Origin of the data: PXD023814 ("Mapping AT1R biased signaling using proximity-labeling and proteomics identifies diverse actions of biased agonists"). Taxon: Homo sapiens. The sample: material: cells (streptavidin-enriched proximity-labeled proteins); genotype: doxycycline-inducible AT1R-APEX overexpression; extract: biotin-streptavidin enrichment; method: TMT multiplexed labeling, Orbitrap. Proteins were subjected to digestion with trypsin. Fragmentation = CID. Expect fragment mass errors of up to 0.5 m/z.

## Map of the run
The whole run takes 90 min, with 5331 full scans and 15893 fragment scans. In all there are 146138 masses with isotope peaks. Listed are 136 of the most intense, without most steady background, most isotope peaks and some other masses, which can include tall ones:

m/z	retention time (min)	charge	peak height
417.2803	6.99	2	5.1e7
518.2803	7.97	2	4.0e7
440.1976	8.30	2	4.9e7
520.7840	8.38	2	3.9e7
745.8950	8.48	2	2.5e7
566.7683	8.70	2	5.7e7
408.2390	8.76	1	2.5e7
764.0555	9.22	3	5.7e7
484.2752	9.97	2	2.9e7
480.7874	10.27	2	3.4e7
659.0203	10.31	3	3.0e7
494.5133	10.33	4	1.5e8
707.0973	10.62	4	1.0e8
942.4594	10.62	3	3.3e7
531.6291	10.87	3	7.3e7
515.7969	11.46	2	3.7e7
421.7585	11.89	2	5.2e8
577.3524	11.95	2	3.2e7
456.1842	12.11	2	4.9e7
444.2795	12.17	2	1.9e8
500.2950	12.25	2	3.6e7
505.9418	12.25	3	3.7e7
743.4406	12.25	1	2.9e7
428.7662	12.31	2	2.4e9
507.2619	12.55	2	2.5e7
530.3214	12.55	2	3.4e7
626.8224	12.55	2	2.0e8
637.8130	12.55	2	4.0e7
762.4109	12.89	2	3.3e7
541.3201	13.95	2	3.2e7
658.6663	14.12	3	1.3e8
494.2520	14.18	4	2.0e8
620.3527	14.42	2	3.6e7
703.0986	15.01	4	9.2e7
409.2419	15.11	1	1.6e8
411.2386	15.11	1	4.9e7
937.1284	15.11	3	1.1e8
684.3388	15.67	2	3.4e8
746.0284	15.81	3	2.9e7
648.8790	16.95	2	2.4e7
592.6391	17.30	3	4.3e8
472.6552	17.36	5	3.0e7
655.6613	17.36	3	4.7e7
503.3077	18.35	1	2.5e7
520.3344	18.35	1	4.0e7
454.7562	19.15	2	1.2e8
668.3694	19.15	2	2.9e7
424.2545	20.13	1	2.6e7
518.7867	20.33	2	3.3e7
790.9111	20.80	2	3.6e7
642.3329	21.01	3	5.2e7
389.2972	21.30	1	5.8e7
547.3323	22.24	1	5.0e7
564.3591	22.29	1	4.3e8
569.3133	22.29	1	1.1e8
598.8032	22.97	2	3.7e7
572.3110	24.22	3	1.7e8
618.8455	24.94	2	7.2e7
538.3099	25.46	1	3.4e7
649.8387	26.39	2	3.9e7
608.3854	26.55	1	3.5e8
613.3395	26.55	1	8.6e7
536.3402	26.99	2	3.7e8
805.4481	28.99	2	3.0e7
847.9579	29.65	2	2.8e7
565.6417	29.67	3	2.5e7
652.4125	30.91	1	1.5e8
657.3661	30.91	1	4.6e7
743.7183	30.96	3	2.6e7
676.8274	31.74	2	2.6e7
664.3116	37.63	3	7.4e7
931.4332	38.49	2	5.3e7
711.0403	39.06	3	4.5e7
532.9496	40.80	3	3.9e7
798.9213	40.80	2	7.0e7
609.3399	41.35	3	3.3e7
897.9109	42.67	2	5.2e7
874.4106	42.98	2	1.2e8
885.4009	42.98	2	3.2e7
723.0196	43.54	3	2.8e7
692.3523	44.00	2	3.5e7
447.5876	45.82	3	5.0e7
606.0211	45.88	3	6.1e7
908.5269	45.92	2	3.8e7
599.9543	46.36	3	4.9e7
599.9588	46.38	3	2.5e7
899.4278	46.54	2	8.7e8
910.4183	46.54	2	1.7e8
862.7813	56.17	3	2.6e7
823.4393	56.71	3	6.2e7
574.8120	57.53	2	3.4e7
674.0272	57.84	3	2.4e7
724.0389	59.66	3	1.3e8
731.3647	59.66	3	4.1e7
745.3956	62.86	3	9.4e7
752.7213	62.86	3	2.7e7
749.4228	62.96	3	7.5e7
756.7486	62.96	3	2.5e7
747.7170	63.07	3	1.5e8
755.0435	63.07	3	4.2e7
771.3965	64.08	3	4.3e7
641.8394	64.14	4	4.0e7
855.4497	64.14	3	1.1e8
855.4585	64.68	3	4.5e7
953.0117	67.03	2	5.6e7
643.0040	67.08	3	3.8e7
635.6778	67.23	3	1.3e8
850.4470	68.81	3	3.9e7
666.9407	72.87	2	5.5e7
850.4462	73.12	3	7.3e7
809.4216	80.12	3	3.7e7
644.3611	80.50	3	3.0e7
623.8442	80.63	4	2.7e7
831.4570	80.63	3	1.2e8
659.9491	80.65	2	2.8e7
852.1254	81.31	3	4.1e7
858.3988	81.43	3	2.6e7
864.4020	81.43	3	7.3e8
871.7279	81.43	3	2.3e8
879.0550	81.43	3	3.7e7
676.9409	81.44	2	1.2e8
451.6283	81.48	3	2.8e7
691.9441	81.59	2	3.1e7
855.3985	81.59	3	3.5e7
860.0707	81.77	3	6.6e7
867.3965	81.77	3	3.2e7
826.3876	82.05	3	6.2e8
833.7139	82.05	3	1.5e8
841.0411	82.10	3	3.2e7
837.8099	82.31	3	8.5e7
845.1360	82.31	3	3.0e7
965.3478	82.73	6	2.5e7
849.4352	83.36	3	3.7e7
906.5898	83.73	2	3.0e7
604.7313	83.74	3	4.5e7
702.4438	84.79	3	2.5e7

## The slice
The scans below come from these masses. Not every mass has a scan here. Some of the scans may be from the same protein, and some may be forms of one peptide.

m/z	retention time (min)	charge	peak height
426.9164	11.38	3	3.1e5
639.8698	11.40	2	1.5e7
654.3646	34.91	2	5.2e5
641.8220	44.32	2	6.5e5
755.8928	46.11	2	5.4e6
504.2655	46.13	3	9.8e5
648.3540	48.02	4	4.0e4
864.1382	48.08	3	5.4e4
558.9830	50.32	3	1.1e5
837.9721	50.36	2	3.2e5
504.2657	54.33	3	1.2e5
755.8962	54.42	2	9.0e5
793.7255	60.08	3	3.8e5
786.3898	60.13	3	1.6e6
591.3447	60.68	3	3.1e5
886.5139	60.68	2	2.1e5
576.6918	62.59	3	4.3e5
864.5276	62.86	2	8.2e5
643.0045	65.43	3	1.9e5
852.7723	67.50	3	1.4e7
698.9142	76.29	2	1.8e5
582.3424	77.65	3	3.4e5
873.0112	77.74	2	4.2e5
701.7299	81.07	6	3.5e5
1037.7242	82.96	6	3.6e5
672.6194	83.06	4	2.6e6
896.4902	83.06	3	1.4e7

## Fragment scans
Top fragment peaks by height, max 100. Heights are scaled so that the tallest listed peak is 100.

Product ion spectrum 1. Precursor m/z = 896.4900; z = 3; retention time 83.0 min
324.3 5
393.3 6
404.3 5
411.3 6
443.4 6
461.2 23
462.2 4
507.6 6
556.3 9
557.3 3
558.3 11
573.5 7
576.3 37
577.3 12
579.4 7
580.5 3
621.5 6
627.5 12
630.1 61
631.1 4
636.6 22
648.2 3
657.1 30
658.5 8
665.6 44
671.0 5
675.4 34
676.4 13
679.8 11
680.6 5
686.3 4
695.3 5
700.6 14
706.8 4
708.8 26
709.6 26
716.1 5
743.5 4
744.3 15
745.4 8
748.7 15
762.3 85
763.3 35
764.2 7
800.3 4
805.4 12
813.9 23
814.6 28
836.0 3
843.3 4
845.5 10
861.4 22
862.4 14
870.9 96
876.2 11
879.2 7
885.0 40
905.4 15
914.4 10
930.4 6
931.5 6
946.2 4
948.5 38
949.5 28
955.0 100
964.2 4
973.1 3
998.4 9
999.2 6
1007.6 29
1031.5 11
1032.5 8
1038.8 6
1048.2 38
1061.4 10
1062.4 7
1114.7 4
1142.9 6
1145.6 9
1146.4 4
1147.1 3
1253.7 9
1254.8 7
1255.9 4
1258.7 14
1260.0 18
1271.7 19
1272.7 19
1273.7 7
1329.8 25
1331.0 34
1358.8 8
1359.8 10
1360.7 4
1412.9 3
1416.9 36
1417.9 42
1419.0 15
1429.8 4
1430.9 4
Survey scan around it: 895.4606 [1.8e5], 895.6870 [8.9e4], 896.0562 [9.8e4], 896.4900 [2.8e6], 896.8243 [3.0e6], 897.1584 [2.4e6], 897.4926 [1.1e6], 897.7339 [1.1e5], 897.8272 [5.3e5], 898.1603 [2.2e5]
Proposed sequence: [+229.1629]-LNVTSTWNLASPLLSVSVDGTQR (confidence 99%)
Peak labels:
- 404.3: y3
- 461.2: y4
- 576.3: y5
- 675.4: y6
- 762.3: y7
- 861.4: y8
- 948.5: y9
- 1061.4: y10
- 1271.7: y12
- 636.6: y12++
- 1358.8: y13
- 679.8: y13++
- 1429.8: y14
- 556.3: b3
- 845.5: b6
- 1031.5: b7
- 1145.6: b8
- 1258.7: b9
- 630.1: b9++
- 1329.8: b10
- 1416.9: b11
- 708.8: b11++
- 813.9: b13++
- 870.9: b14++
- 914.4: b15++
- 558.3: y5-H2O
- 843.3: y8-H2O
- 1253.7: y12-H2O
- 627.5: y12-H2O++
- 744.3: y7-H2O or b5
- 462.2: y4 isotope
- 557.3: b3 isotope
- 577.3: y5 isotope
- 676.4: y6 isotope
- 763.3: y7 isotope
- 862.4: y8 isotope
- 949.5: y9 isotope
- 1032.5: b7 isotope
- 1062.4: y10 isotope
- 1254.8: y12-H2O isotope

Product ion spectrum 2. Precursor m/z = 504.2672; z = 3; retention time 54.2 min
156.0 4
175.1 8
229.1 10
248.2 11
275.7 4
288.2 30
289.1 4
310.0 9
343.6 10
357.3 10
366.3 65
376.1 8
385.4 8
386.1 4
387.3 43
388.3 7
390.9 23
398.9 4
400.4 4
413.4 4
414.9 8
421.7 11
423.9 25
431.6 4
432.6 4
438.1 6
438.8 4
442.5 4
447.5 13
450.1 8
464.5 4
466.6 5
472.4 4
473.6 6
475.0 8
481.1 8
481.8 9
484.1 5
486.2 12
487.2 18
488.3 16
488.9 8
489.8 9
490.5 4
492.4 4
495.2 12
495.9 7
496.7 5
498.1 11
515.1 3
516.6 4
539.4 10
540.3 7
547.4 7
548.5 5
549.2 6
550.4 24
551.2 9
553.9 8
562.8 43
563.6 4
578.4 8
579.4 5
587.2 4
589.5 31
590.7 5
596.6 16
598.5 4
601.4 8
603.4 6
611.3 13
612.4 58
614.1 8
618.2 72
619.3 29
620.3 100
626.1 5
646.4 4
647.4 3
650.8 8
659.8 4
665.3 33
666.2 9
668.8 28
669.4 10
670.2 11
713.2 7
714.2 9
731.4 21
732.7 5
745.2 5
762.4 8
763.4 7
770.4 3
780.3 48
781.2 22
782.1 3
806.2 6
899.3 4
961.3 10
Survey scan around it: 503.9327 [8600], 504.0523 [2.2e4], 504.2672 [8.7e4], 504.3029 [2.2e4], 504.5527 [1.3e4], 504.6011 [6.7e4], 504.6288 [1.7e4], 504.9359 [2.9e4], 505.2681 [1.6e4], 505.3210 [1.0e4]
Proposed sequence: [+229.1629]-MADALDN[+0.9840]YVIR (confidence 99%)
Peak labels:
- 175.1: y1
- 288.2: y2
- 387.3: y3
- 550.4: y4
- 665.3: y5
- 780.3: y6
- 390.9: y6++
- 447.5: y7++
- 618.2: b4
- 731.4: b5
- 366.3: b5++
- 423.9: b6++
- 961.3: b7
- 562.8: b8++
- 612.4: b9++
- 668.8: b10++
- 357.3: b5-H2O++
- 553.9: b8-H2O++
- 388.3: y3 isotope
- 551.2: y4 isotope
- 619.3: b4 isotope
- 666.2: y5 isotope
- 781.2: y6 isotope

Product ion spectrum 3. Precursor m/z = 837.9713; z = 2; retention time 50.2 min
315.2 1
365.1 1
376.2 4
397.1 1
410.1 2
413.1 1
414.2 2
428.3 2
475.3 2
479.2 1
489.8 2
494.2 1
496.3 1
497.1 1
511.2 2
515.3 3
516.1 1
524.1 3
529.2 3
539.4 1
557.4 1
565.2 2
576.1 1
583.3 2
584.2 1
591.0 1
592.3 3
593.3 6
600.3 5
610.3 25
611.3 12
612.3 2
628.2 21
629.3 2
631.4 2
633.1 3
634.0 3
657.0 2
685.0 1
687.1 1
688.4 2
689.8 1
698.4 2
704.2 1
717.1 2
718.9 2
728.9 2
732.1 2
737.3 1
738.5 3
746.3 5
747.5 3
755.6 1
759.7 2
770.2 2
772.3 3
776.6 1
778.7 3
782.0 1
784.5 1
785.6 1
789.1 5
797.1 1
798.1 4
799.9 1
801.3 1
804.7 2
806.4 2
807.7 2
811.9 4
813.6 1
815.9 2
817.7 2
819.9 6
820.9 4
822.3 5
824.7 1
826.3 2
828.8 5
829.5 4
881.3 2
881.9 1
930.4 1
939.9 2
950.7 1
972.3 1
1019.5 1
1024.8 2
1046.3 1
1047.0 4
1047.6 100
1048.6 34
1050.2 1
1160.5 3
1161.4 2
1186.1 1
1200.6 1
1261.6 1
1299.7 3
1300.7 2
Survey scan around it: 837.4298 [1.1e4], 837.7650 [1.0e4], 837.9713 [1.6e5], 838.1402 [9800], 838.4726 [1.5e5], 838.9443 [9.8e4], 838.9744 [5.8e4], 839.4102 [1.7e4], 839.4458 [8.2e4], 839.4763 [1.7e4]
Proposed sequence: AEVNTIPGFDGVVK[+229.1629] (confidence 99%)
Peak labels:
- 376.2: y1
- 475.3: y2
- 746.3: y5
- 1047.6: y8
- 1160.5: y9
- 515.3: b5
- 628.2: b6
- 1299.7: b13
- 610.3: b6-H2O
- 600.3: a6
- 629.3: b6 isotope
- 1048.6: y8 isotope
- 1161.4: y9 isotope
- 1300.7: b13 isotope

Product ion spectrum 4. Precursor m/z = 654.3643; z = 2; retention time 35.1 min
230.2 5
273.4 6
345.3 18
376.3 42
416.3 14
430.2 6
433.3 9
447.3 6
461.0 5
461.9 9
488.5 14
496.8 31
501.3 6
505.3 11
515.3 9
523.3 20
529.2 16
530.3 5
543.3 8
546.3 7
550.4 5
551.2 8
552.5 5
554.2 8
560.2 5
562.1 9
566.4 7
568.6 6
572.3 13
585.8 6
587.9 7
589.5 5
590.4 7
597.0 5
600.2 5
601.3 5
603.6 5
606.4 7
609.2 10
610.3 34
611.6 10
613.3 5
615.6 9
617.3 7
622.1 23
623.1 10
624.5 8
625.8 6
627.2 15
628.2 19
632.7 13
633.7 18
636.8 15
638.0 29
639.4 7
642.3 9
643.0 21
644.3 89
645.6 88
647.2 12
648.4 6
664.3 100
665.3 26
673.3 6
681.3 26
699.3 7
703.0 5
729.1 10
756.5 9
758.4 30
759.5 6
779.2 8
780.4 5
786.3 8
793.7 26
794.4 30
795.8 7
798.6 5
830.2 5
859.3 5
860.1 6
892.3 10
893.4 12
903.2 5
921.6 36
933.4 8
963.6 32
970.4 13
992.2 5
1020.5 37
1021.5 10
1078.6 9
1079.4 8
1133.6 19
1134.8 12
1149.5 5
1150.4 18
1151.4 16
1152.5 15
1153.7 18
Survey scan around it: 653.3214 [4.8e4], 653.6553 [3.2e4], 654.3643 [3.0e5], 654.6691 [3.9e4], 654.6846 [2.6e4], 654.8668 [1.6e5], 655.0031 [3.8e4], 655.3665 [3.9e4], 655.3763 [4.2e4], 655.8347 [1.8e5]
Proposed sequence: [+229.1629]-DALDNYVIR (confidence 99%)
Peak labels:
- 550.4: y4
- 664.3: y5
- 892.3: y7
- 963.6: y8
- 345.3: b1
- 416.3: b2
- 529.2: b3
- 644.3: b4
- 758.4: b5
- 921.6: b6
- 1020.5: b7
- 1133.6: b8
- 501.3: a3
- 645.6: precursor-H2O++
- 530.3: b3 isotope
- 665.3: y5 isotope
- 759.5: b5 isotope
- 1021.5: b7 isotope
- 1134.8: b8 isotope

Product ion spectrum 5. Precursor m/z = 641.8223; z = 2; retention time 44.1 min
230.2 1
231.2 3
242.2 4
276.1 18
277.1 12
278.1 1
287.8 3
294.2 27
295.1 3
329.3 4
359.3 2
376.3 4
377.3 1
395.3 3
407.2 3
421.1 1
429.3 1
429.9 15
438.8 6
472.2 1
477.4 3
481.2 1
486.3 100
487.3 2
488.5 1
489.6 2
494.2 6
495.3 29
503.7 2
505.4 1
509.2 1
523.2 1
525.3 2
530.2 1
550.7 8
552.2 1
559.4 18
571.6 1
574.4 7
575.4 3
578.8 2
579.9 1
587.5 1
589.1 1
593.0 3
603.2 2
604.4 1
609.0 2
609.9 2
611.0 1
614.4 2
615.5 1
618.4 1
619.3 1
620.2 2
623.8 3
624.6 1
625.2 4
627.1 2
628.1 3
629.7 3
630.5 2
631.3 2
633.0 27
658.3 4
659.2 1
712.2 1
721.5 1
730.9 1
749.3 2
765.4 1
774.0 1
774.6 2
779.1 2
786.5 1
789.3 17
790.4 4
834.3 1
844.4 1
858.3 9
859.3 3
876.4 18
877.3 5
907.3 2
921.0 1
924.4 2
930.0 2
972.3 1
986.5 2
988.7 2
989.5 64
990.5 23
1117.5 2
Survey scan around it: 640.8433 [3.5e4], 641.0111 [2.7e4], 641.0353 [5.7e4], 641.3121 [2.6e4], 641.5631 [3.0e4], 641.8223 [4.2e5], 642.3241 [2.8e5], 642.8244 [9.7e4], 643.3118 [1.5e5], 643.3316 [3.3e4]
Proposed sequence: [+229.1629]-EAGGNMSIQF (confidence 99%)
Peak labels:
- 294.2: y2
- 407.2: y3
- 494.2: y4
- 625.2: y5
- 658.3: b5
- 789.3: b6
- 876.4: b7
- 989.5: b8
- 276.1: y2-H2O
- 858.3: b7-H2O
- 633.0: precursor-H2O++
- 659.2: b5 isotope
- 790.4: b6 isotope
- 877.3: b7 isotope
- 990.5: b8 isotope

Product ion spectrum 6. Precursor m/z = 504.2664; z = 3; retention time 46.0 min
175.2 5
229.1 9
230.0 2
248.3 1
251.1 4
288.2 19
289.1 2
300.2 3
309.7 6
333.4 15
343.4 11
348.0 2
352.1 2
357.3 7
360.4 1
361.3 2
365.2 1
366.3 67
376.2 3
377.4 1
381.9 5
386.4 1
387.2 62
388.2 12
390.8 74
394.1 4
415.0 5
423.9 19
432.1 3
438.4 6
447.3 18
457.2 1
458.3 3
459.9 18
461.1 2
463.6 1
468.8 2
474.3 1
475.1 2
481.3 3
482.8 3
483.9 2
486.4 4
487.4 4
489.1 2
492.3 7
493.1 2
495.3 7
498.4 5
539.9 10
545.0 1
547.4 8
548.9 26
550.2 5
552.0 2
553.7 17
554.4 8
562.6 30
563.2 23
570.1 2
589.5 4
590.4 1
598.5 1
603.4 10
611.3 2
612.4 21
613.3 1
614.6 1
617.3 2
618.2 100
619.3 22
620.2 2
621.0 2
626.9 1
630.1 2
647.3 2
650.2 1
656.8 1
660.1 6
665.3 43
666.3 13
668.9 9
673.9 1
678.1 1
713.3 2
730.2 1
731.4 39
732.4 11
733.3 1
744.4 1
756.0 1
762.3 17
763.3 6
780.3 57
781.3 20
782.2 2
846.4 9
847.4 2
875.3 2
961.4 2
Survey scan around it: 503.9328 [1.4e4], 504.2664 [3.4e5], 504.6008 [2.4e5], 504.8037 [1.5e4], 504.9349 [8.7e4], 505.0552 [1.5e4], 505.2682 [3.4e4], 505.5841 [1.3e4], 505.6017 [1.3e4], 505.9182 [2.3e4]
Same precursor as scan 2, but 8 min earlier. Recurring here: that scan's y1, y2, y3, y4, y5, y6, y6++ and y7++.
Proposed sequence: [+229.1629]-MADALDN[+0.9840]YVIR (confidence 99%)
Peak labels:
- 175.2: y1
- 288.2: y2
- 387.2: y3
- 550.2: y4
- 665.3: y5
- 333.4: y5++
- 780.3: y6
- 390.8: y6++
- 447.3: y7++
- 482.8: y8++
- 432.1: b2
- 618.2: b4
- 731.4: b5
- 366.3: b5++
- 846.4: b6
- 423.9: b6++
- 481.3: b7++
- 562.6: b8++
- 612.4: b9++
- 668.9: b10++
- 762.3: y6-H2O
- 553.7: b8-H2O++
- 603.4: b9-H2O++
- 388.2: y3 isotope
- 619.3: b4 isotope
- 666.3: y5 isotope
- 732.4: b5 isotope
- 781.3: y6 isotope
- 847.4: b6 isotope

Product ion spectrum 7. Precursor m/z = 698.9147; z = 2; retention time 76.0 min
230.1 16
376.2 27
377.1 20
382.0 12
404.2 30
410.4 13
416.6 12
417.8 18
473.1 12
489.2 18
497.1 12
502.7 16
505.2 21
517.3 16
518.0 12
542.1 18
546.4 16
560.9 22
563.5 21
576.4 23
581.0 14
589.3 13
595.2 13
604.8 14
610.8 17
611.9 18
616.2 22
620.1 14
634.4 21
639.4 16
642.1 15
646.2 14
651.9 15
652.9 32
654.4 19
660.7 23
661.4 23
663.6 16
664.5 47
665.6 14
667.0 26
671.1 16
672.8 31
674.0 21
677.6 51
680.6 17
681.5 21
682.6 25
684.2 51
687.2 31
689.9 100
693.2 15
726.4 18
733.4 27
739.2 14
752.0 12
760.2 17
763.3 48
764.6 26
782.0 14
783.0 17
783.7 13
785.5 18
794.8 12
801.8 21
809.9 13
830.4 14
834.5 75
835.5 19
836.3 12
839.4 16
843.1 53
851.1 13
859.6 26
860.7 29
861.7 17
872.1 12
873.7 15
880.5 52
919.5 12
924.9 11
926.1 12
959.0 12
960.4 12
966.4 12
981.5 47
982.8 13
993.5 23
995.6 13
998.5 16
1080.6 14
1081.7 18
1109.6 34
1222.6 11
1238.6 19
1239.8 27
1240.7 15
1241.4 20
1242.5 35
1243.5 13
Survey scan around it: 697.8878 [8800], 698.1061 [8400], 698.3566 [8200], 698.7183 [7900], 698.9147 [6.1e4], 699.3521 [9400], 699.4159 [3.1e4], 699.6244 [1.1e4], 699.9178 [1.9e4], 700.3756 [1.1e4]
Proposed sequence: [+229.1629]-SSLFVAFQLR (confidence 99%)
Peak labels:
- 634.4: y5
- 733.4: y6
- 880.5: y7
- 993.5: y8
- 1080.6: y9
- 404.2: b2
- 517.3: b3
- 664.5: b4
- 763.3: b5
- 834.5: b6
- 981.5: b7
- 1109.6: b8
- 1222.6: b9
- 376.2: a2
- 489.2: a3
- 689.9: precursor-H2O++
- 665.6: b4 isotope
- 835.5: b6 isotope

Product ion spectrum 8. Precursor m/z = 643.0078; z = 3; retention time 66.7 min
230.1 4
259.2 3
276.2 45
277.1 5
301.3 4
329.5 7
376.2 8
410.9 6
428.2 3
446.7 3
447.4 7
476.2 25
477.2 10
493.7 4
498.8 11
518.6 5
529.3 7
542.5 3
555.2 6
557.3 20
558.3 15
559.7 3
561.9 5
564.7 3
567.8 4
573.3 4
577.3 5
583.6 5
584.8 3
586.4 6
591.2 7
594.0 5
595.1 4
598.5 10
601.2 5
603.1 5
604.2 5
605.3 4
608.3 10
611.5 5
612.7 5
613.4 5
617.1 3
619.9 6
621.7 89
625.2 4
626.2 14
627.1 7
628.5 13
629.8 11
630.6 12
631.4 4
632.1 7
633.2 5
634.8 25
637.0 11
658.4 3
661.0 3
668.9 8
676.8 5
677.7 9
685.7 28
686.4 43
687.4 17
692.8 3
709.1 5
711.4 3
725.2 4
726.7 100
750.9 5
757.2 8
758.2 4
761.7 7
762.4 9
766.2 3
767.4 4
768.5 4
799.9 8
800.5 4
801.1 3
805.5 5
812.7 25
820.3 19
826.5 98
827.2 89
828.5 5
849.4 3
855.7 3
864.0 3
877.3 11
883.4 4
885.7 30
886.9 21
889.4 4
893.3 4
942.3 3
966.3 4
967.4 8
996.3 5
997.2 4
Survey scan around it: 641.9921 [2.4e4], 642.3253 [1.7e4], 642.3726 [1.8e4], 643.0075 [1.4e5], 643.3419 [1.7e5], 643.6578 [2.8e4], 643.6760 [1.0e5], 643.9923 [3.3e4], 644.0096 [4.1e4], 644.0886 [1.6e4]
Proposed sequence: [+229.1629]-VVEEAPSIFLDAETR and a sodium ion in place of a proton (+21.982 Da), position not fixed by the fragments (confidence 90%)
Peak labels:
- 276.2: y2
- 476.2: y4
- 613.4: y5
- 621.7: y11++
- 685.7: y12++
- 557.3: b3
- 686.4: b4
- 726.7: b11++
- 826.5: b13++
- 877.3: b14++
- 637.0: precursor-H2O+++
- 477.2: y4 isotope
- 687.4: b4 isotope

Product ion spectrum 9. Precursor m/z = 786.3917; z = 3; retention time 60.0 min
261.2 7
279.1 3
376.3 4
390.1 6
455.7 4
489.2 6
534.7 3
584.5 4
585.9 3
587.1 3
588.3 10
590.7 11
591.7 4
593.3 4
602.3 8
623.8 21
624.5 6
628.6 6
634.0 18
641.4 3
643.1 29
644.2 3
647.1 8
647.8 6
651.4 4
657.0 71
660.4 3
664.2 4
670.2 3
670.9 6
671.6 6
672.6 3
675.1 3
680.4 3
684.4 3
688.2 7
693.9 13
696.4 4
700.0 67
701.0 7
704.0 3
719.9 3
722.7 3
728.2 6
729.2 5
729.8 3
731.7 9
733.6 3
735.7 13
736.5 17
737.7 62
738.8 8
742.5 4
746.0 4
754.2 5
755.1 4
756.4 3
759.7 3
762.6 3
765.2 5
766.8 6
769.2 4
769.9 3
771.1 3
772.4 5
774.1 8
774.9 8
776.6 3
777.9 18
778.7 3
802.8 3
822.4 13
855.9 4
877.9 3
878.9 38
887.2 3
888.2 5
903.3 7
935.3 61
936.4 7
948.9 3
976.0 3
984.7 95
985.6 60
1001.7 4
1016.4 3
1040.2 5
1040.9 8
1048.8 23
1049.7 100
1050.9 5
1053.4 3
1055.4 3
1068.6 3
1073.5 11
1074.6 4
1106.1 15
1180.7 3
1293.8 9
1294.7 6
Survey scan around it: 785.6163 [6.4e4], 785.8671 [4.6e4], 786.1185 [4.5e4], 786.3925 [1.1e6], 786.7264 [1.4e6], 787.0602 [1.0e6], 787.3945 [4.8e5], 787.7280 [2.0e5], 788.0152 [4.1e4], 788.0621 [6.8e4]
Proposed sequence: [+229.1629]-SVHC[+57.0215]QAGDTVGEGDLLVELE (confidence 90%)
Peak labels:
- 261.2: y2
- 390.1: y3
- 489.2: y4
- 602.3: y5
- 1016.4: y9
- 1073.5: y10
- 643.1: b10++
- 735.7: b12++
- 878.9: b15++
- 935.3: b16++
- 984.7: b17++
- 1048.8: b18++
- 634.0: b10-H2O++
- 1074.6: y10 isotope

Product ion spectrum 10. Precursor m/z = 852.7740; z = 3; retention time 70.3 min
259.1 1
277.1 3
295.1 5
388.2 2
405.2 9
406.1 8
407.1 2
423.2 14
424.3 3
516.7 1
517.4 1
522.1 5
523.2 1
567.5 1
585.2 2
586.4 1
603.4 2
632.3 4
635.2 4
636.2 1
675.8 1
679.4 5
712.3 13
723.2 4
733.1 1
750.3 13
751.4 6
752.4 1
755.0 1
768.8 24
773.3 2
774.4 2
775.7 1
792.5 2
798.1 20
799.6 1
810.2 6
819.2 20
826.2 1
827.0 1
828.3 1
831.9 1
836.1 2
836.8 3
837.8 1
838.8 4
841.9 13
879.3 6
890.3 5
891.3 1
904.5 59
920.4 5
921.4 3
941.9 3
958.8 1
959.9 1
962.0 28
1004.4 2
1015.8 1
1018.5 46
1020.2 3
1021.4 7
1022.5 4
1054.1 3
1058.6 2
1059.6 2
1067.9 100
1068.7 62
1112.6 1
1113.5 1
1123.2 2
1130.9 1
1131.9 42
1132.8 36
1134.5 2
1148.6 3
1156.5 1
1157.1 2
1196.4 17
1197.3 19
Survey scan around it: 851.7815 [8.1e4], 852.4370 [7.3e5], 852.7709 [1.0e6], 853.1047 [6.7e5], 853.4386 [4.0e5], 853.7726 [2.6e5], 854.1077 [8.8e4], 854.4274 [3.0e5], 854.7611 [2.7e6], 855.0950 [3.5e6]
Proposed sequence: [+229.1629]-LQVEHPVTEC[+57.0215]ITGLDLVQEM[+15.9949] (confidence 99%)
Peak labels:
- 295.1: y2
- 423.2: y3
- 522.1: y4
- 635.2: y5
- 750.3: y6
- 920.4: y8
- 1021.4: y9
- 712.3: b10++
- 768.8: b11++
- 819.2: b12++
- 904.5: b14++
- 1018.5: b16++
- 1067.9: b17++
- 1131.9: b18++
- 1196.4: b19++
- 277.1: y2-H2O
- 405.2: y3-H2O
- 1058.6: b17-H2O++
- 424.3: y3 isotope
- 523.2: y4 isotope
- 636.2: y5 isotope
- 751.4: y6 isotope
- 921.4: y8 isotope
- 1022.5: y9 isotope

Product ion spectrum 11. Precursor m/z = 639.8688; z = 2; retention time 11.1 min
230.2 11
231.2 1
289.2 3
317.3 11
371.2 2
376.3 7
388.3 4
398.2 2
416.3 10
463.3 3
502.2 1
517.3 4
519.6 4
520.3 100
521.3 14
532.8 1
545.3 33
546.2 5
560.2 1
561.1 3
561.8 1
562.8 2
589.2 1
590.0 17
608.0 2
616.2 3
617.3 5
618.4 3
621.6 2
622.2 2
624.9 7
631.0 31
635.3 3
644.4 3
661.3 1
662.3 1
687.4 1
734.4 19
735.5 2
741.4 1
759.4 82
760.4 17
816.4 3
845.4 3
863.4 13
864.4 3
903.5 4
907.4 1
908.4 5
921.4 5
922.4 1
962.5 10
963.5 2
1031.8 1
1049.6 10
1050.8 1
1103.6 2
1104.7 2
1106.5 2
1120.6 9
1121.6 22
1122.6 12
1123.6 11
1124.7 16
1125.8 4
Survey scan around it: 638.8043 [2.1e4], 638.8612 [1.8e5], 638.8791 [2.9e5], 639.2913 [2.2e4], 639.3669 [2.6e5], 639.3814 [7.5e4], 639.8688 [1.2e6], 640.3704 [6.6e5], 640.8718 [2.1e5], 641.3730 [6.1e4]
Proposed sequence: [+229.1629]-SVEVDGSK[+229.1629] (confidence 99%)
Peak labels:
- 376.3: y1
- 463.3: y2
- 520.3: y3
- 635.3: y4
- 734.4: y5
- 863.4: y6
- 962.5: y7
- 317.3: b1
- 416.3: b2
- 545.3: b3
- 644.4: b4
- 759.4: b5
- 816.4: b6
- 903.5: b7
- 617.3: y4-H2O
- 845.4: y6-H2O
- 398.2: b2-H2O
- 741.4: b5-H2O
- 289.2: a1
- 388.3: a2
- 517.3: a3
- 631.0: precursor-H2O++
- 521.3: y3 isotope
- 546.2: b3 isotope
- 735.5: y5 isotope
- 760.4: b5 isotope
- 864.4: y6 isotope
- 963.5: y7 isotope

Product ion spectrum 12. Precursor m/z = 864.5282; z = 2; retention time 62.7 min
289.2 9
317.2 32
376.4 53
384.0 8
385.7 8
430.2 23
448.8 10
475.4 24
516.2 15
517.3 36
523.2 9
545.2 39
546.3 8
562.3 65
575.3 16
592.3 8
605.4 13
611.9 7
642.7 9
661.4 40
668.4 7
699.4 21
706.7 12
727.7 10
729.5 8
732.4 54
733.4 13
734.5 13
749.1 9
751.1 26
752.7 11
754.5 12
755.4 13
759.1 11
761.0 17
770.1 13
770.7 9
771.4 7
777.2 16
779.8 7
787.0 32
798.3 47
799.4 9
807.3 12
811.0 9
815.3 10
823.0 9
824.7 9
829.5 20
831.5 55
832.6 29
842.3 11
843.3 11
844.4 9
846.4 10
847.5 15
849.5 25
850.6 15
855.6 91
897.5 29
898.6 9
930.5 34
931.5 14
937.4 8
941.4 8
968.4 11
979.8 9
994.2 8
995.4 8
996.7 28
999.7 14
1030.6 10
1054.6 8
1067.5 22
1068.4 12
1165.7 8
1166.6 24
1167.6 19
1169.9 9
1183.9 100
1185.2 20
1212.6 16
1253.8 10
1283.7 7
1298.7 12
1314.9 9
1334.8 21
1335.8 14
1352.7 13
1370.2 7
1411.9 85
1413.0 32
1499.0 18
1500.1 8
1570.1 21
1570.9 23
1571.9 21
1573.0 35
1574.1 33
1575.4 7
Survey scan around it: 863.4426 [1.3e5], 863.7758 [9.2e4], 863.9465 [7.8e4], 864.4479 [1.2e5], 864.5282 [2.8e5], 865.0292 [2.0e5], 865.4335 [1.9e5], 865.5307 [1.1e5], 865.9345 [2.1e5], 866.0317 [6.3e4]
Proposed sequence: [+229.1629]-SPMPGVVVAVSVK[+229.1629] (confidence 99%)
Peak labels:
- 376.4: y1
- 475.4: y2
- 562.3: y3
- 661.4: y4
- 732.4: y5
- 831.5: y6
- 930.5: y7
- 1183.9: y10
- 592.3: y10++
- 1314.9: y11
- 1411.9: y12
- 317.2: b1
- 545.2: b3
- 699.4: b5
- 798.3: b6
- 897.5: b7
- 996.7: b8
- 1067.5: b9
- 1166.6: b10
- 1253.8: b11
- 1352.7: b12
- 1165.7: y10-H2O
- 1334.8: b12-H2O
- 289.2: a1
- 517.3: a3
- 855.6: precursor-H2O++
- 546.3: b3 isotope
- 733.4: y5 isotope
- 799.4: b6 isotope
- 832.6: y6 isotope
- 898.6: b7 isotope
- 931.5: y7 isotope
- 1068.4: b9 isotope
- 1167.6: b10 isotope
- 1335.8: b12-H2O isotope
- 1413.0: y12 isotope

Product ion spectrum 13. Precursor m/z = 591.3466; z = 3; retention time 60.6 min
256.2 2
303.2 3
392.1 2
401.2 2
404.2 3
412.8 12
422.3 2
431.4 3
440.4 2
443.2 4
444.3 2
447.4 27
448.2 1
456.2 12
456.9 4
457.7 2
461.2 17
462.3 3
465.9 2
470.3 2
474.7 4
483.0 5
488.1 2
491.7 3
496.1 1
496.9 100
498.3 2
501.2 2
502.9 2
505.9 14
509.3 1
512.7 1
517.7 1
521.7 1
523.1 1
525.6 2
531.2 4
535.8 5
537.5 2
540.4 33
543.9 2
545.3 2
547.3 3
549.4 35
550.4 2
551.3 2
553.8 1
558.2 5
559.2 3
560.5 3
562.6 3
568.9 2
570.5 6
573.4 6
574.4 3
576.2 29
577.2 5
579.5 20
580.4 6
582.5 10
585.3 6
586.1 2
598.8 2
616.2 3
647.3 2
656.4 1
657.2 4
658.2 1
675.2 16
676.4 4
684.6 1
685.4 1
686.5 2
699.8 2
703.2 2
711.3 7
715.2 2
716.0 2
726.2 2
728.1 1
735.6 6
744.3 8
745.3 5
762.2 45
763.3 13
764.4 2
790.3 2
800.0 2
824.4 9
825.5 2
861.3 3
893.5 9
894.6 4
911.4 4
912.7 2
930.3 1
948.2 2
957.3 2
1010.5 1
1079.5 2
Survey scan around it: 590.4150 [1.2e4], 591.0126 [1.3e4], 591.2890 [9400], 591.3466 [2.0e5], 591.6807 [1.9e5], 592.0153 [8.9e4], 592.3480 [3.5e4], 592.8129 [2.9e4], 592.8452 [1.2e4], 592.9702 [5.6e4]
Against scan 1, the neutral mass is about 915.43 Da lighter. Shared peaks include that scan's y3, y4, y5, y6, y7 and y8. Shifted by that mass, divided by the ion's charge: scan 1's b11 to 501.2 (b3 here), b14++ to 412.8 (b6++ here).
Proposed sequence: [+229.1629]-LASPLLSVSVDGTQR (confidence 99%)
Peak labels:
- 303.2: y2
- 404.2: y3
- 461.2: y4
- 576.2: y5
- 675.2: y6
- 762.2: y7
- 861.3: y8
- 474.7: y9++
- 531.2: y10++
- 501.2: b3
- 711.3: b5
- 824.4: b6
- 412.8: b6++
- 911.4: b7
- 456.2: b7++
- 505.9: b8++
- 549.4: b9++
- 598.8: b10++
- 443.2: y4-H2O
- 558.2: y5-H2O
- 744.3: y7-H2O
- 893.5: b7-H2O
- 447.4: b7-H2O++
- 496.9: b8-H2O++
- 1079.5: b9-H2O
- 540.4: b9-H2O++
- 462.3: y4 isotope
- 577.2: y5 isotope
- 676.4: y6 isotope
- 745.3: y7-H2O isotope
- 763.3: y7 isotope
- 825.5: b6 isotope
- 894.6: b7-H2O isotope

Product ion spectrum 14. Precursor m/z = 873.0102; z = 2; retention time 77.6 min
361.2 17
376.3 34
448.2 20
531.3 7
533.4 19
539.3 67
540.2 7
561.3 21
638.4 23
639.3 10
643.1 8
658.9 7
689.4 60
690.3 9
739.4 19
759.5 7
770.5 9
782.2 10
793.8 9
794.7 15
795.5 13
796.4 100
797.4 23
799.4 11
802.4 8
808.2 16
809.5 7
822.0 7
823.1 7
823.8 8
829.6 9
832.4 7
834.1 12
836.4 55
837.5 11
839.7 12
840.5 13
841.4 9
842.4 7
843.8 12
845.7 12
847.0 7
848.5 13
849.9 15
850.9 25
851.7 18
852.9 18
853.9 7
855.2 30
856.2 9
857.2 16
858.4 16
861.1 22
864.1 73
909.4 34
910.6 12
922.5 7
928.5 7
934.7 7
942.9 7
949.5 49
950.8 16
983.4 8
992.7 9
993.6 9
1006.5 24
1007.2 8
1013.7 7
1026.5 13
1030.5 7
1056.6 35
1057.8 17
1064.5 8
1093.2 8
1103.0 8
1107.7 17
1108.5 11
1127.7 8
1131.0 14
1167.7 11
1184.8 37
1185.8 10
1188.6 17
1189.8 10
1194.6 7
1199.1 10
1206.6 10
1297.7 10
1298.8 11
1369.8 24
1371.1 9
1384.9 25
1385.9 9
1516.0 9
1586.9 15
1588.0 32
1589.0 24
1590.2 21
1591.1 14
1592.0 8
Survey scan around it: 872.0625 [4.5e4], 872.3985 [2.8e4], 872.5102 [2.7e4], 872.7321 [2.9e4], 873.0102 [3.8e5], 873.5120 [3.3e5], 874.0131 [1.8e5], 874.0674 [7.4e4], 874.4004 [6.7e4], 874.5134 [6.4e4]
Proposed sequence: [+229.1629]-MSIQFLGTVYK[+229.1629] (confidence 99%)
Peak labels:
- 376.3: y1
- 539.3: y2
- 638.4: y3
- 739.4: y4
- 796.4: y5
- 909.4: y6
- 1056.6: y7
- 1184.8: y8
- 1297.7: y9
- 1384.9: y10
- 361.2: b1
- 448.2: b2
- 561.3: b3
- 689.4: b4
- 836.4: b5
- 949.5: b6
- 1006.5: b7
- 1206.6: b9
- 1369.8: b10
- 1188.6: b9-H2O
- 533.4: a3
- 864.1: precursor-H2O++
- 540.2: y2 isotope
- 639.3: y3 isotope
- 690.3: b4 isotope
- 797.4: y5 isotope
- 837.5: b5 isotope
- 1057.8: y7 isotope
- 1185.8: y8 isotope
- 1385.9: y10 isotope

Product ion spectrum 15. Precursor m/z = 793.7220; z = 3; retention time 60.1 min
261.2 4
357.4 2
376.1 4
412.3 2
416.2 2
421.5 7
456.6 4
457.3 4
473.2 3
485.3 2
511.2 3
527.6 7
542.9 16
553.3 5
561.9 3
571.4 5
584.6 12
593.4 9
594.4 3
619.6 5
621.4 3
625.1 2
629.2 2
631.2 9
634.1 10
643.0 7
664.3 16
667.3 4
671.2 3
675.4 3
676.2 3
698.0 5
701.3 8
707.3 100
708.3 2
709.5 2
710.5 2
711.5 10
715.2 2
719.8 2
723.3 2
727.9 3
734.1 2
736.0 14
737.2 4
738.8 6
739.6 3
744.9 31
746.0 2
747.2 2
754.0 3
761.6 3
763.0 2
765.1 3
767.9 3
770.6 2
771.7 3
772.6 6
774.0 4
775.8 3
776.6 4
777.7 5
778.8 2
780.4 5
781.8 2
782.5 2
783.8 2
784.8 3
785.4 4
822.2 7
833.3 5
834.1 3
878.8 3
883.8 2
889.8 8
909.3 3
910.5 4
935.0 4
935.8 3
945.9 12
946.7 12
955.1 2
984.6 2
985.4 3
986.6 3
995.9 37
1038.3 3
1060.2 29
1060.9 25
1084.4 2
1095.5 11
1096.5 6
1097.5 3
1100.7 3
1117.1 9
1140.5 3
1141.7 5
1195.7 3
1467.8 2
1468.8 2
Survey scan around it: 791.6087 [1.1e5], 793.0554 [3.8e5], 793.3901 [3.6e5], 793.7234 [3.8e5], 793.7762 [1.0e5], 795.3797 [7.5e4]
Compared with scan 9, this peptide measures about 21.99 Da heavier. Shared peaks include that scan's b10++, b12++, b16++ and y2. Shifted by that mass, divided by the ion's charge: that scan's b18++ to 1060.2, y4 to 511.2, y10 to 1095.5.
Proposed sequence: [+229.1629]-SVHC[+57.0215]QAGDTVGEGDLLVELE + a sodium ion in place of a proton (+21.982 Da) (site open) (confidence 90%)
Peak labels:
- 261.2: y2
- 511.2: y4
- 1095.5: y10
- 416.2: b2
- 553.3: b3
- 542.9: b8++
- 593.4: b9++
- 643.0: b10++
- 736.0: b12++
- 935.0: b16++
- 1060.2: b18++
- 707.3: b18+++
- 744.9: b19+++
- 634.1: b10-H2O++
- 1096.5: y10 isotope

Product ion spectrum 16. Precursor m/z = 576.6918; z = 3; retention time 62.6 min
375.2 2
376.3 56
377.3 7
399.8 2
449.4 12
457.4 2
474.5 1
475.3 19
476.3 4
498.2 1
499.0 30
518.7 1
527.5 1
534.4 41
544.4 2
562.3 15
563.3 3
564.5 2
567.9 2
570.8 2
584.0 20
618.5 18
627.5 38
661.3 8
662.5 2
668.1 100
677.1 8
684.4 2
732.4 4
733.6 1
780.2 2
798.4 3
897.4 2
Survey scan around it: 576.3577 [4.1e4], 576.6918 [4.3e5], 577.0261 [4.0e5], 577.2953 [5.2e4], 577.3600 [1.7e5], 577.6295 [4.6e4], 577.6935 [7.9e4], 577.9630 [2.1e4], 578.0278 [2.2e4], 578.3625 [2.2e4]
Same neutral mass as scan 12, at another charge and at about the same time. Recurring here: scan 12's b6, b7, y1, y2, y3, y4 and y5.
Proposed sequence: [+229.1629]-SPMPGVVVAVSVK[+229.1629] (confidence 99%)
Peak labels:
- 376.3: y1
- 475.3: y2
- 562.3: y3
- 661.3: y4
- 732.4: y5
- 798.4: b6
- 897.4: b7
- 449.4: b7++
- 499.0: b8++
- 534.4: b9++
- 584.0: b10++
- 627.5: b11++
- 677.1: b12++
- 618.5: b11-H2O++
- 668.1: b12-H2O++
- 377.3: y1 isotope
- 476.3: y2 isotope
- 563.3: y3 isotope
- 662.5: y4 isotope
- 733.6: y5 isotope

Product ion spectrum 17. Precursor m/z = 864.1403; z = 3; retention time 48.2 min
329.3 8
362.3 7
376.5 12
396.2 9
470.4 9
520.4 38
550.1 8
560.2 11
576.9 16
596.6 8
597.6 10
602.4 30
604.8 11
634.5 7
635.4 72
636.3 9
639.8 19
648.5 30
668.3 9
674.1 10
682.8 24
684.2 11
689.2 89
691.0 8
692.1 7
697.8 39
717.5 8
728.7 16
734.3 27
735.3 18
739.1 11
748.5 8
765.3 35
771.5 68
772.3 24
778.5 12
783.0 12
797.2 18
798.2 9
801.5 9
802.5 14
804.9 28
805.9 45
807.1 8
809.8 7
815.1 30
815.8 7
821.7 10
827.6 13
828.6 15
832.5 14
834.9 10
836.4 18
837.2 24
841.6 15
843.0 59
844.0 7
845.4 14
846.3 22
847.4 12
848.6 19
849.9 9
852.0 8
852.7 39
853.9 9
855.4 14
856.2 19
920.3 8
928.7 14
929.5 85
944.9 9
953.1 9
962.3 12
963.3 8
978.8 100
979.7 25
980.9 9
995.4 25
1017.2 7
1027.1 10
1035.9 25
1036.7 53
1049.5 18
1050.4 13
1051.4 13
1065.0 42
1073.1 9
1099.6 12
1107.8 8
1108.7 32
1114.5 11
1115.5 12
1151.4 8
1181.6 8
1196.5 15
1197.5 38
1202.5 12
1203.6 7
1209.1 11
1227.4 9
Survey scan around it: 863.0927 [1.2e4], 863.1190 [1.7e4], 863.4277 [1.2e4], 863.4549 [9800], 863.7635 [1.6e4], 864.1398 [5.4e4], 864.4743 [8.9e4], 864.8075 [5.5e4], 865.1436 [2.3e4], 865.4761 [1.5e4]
Compared with scan 11, this peptide measures about 1311.68 Da heavier. Shared peaks include scan 11's y3, y4 and y5.
Proposed sequence: [+229.1629]-VHTVVASNNGSVFSVEVDGSK[+229.1629] (confidence 99%)
Peak labels:
- 520.4: y3
- 635.4: y4
- 734.3: y5
- 1049.5: y8
- 1196.5: y9
- 329.3: b1
- 765.3: b5
- 836.4: b6
- 1151.4: b9
- 604.8: b10++
- 697.8: b12++
- 771.5: b13++
- 815.1: b14++
- 929.5: b16++
- 978.8: b17++
- 1065.0: b19++
- 845.4: y6-H2O
- 805.9: b14-H2O++
- 648.5: y10++ or b11++
- 636.3: y4 isotope
- 1050.4: y8 isotope

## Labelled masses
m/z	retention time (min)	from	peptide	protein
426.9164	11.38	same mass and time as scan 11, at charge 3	[+229.1629]-SVEVDGSK[+229.1629]	PCCA
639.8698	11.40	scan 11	[+229.1629]-SVEVDGSK[+229.1629]	PCCA
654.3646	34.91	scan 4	[+229.1629]-DALDNYVIR	PCCA
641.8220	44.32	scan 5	[+229.1629]-EAGGNMSIQF	PCCA
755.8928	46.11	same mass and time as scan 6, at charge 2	[+229.1629]-MADALDN[+0.9840]YVIR	PCCA
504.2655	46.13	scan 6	[+229.1629]-MADALDN[+0.9840]YVIR	PCCA
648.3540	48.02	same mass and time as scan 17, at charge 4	[+229.1629]-VHTVVASNNGSVFSVEVDGSK[+229.1629]	PCCA
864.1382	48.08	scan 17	[+229.1629]-VHTVVASNNGSVFSVEVDGSK[+229.1629]	PCCA
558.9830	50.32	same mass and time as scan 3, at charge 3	AEVNTIPGFDGVVK[+229.1629]	PCCA
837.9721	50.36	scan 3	AEVNTIPGFDGVVK[+229.1629]	PCCA
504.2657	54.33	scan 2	[+229.1629]-MADALDN[+0.9840]YVIR	PCCA
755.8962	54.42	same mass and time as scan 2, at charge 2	[+229.1629]-MADALDN[+0.9840]YVIR	PCCA
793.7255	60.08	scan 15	[+229.1629]-SVHC[+57.0215]QAGDTVGEGDLLVELE and a sodium ion in place of a proton (+21.982 Da), position not fixed by the fragments	PCCA
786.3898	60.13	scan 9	[+229.1629]-SVHC[+57.0215]QAGDTVGEGDLLVELE	PCCA
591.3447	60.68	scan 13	[+229.1629]-LASPLLSVSVDGTQR	PCCA
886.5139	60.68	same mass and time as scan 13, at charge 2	[+229.1629]-LASPLLSVSVDGTQR	PCCA
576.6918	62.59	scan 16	[+229.1629]-SPMPGVVVAVSVK[+229.1629]	PCCA
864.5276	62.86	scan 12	[+229.1629]-SPMPGVVVAVSVK[+229.1629]	PCCA
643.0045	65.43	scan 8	[+229.1629]-VVEEAPSIFLDAETR with a sodium ion in place of a proton (+21.982 Da); the site is not settled	PCCA
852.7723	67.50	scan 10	[+229.1629]-LQVEHPVTEC[+57.0215]ITGLDLVQEM[+15.9949]	PCCA
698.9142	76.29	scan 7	[+229.1629]-SSLFVAFQLR	PCCA
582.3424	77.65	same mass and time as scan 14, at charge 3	[+229.1629]-MSIQFLGTVYK[+229.1629]	PCCA
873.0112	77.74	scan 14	[+229.1629]-MSIQFLGTVYK[+229.1629]	PCCA
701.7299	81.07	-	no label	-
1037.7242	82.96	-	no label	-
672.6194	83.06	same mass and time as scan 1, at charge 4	[+229.1629]-LNVTSTWNLASPLLSVSVDGTQR	PCCA
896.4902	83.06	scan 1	[+229.1629]-LNVTSTWNLASPLLSVSVDGTQR	PCCA

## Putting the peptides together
- Scans 1, 2, 3, 4, 5, 6, 7, 8, 9, 10, 11, 12, 13, 14, 15, 16 and 17: 14 peptides of Propionyl-CoA carboxylase alpha chain, mitochondrial (PCCA, P05165). These scans cover residues 187-200, 299-313, 354-373, 466-476, 530-539, 569-612, 620-635, 664-676 and 709-728 of its 728 residues.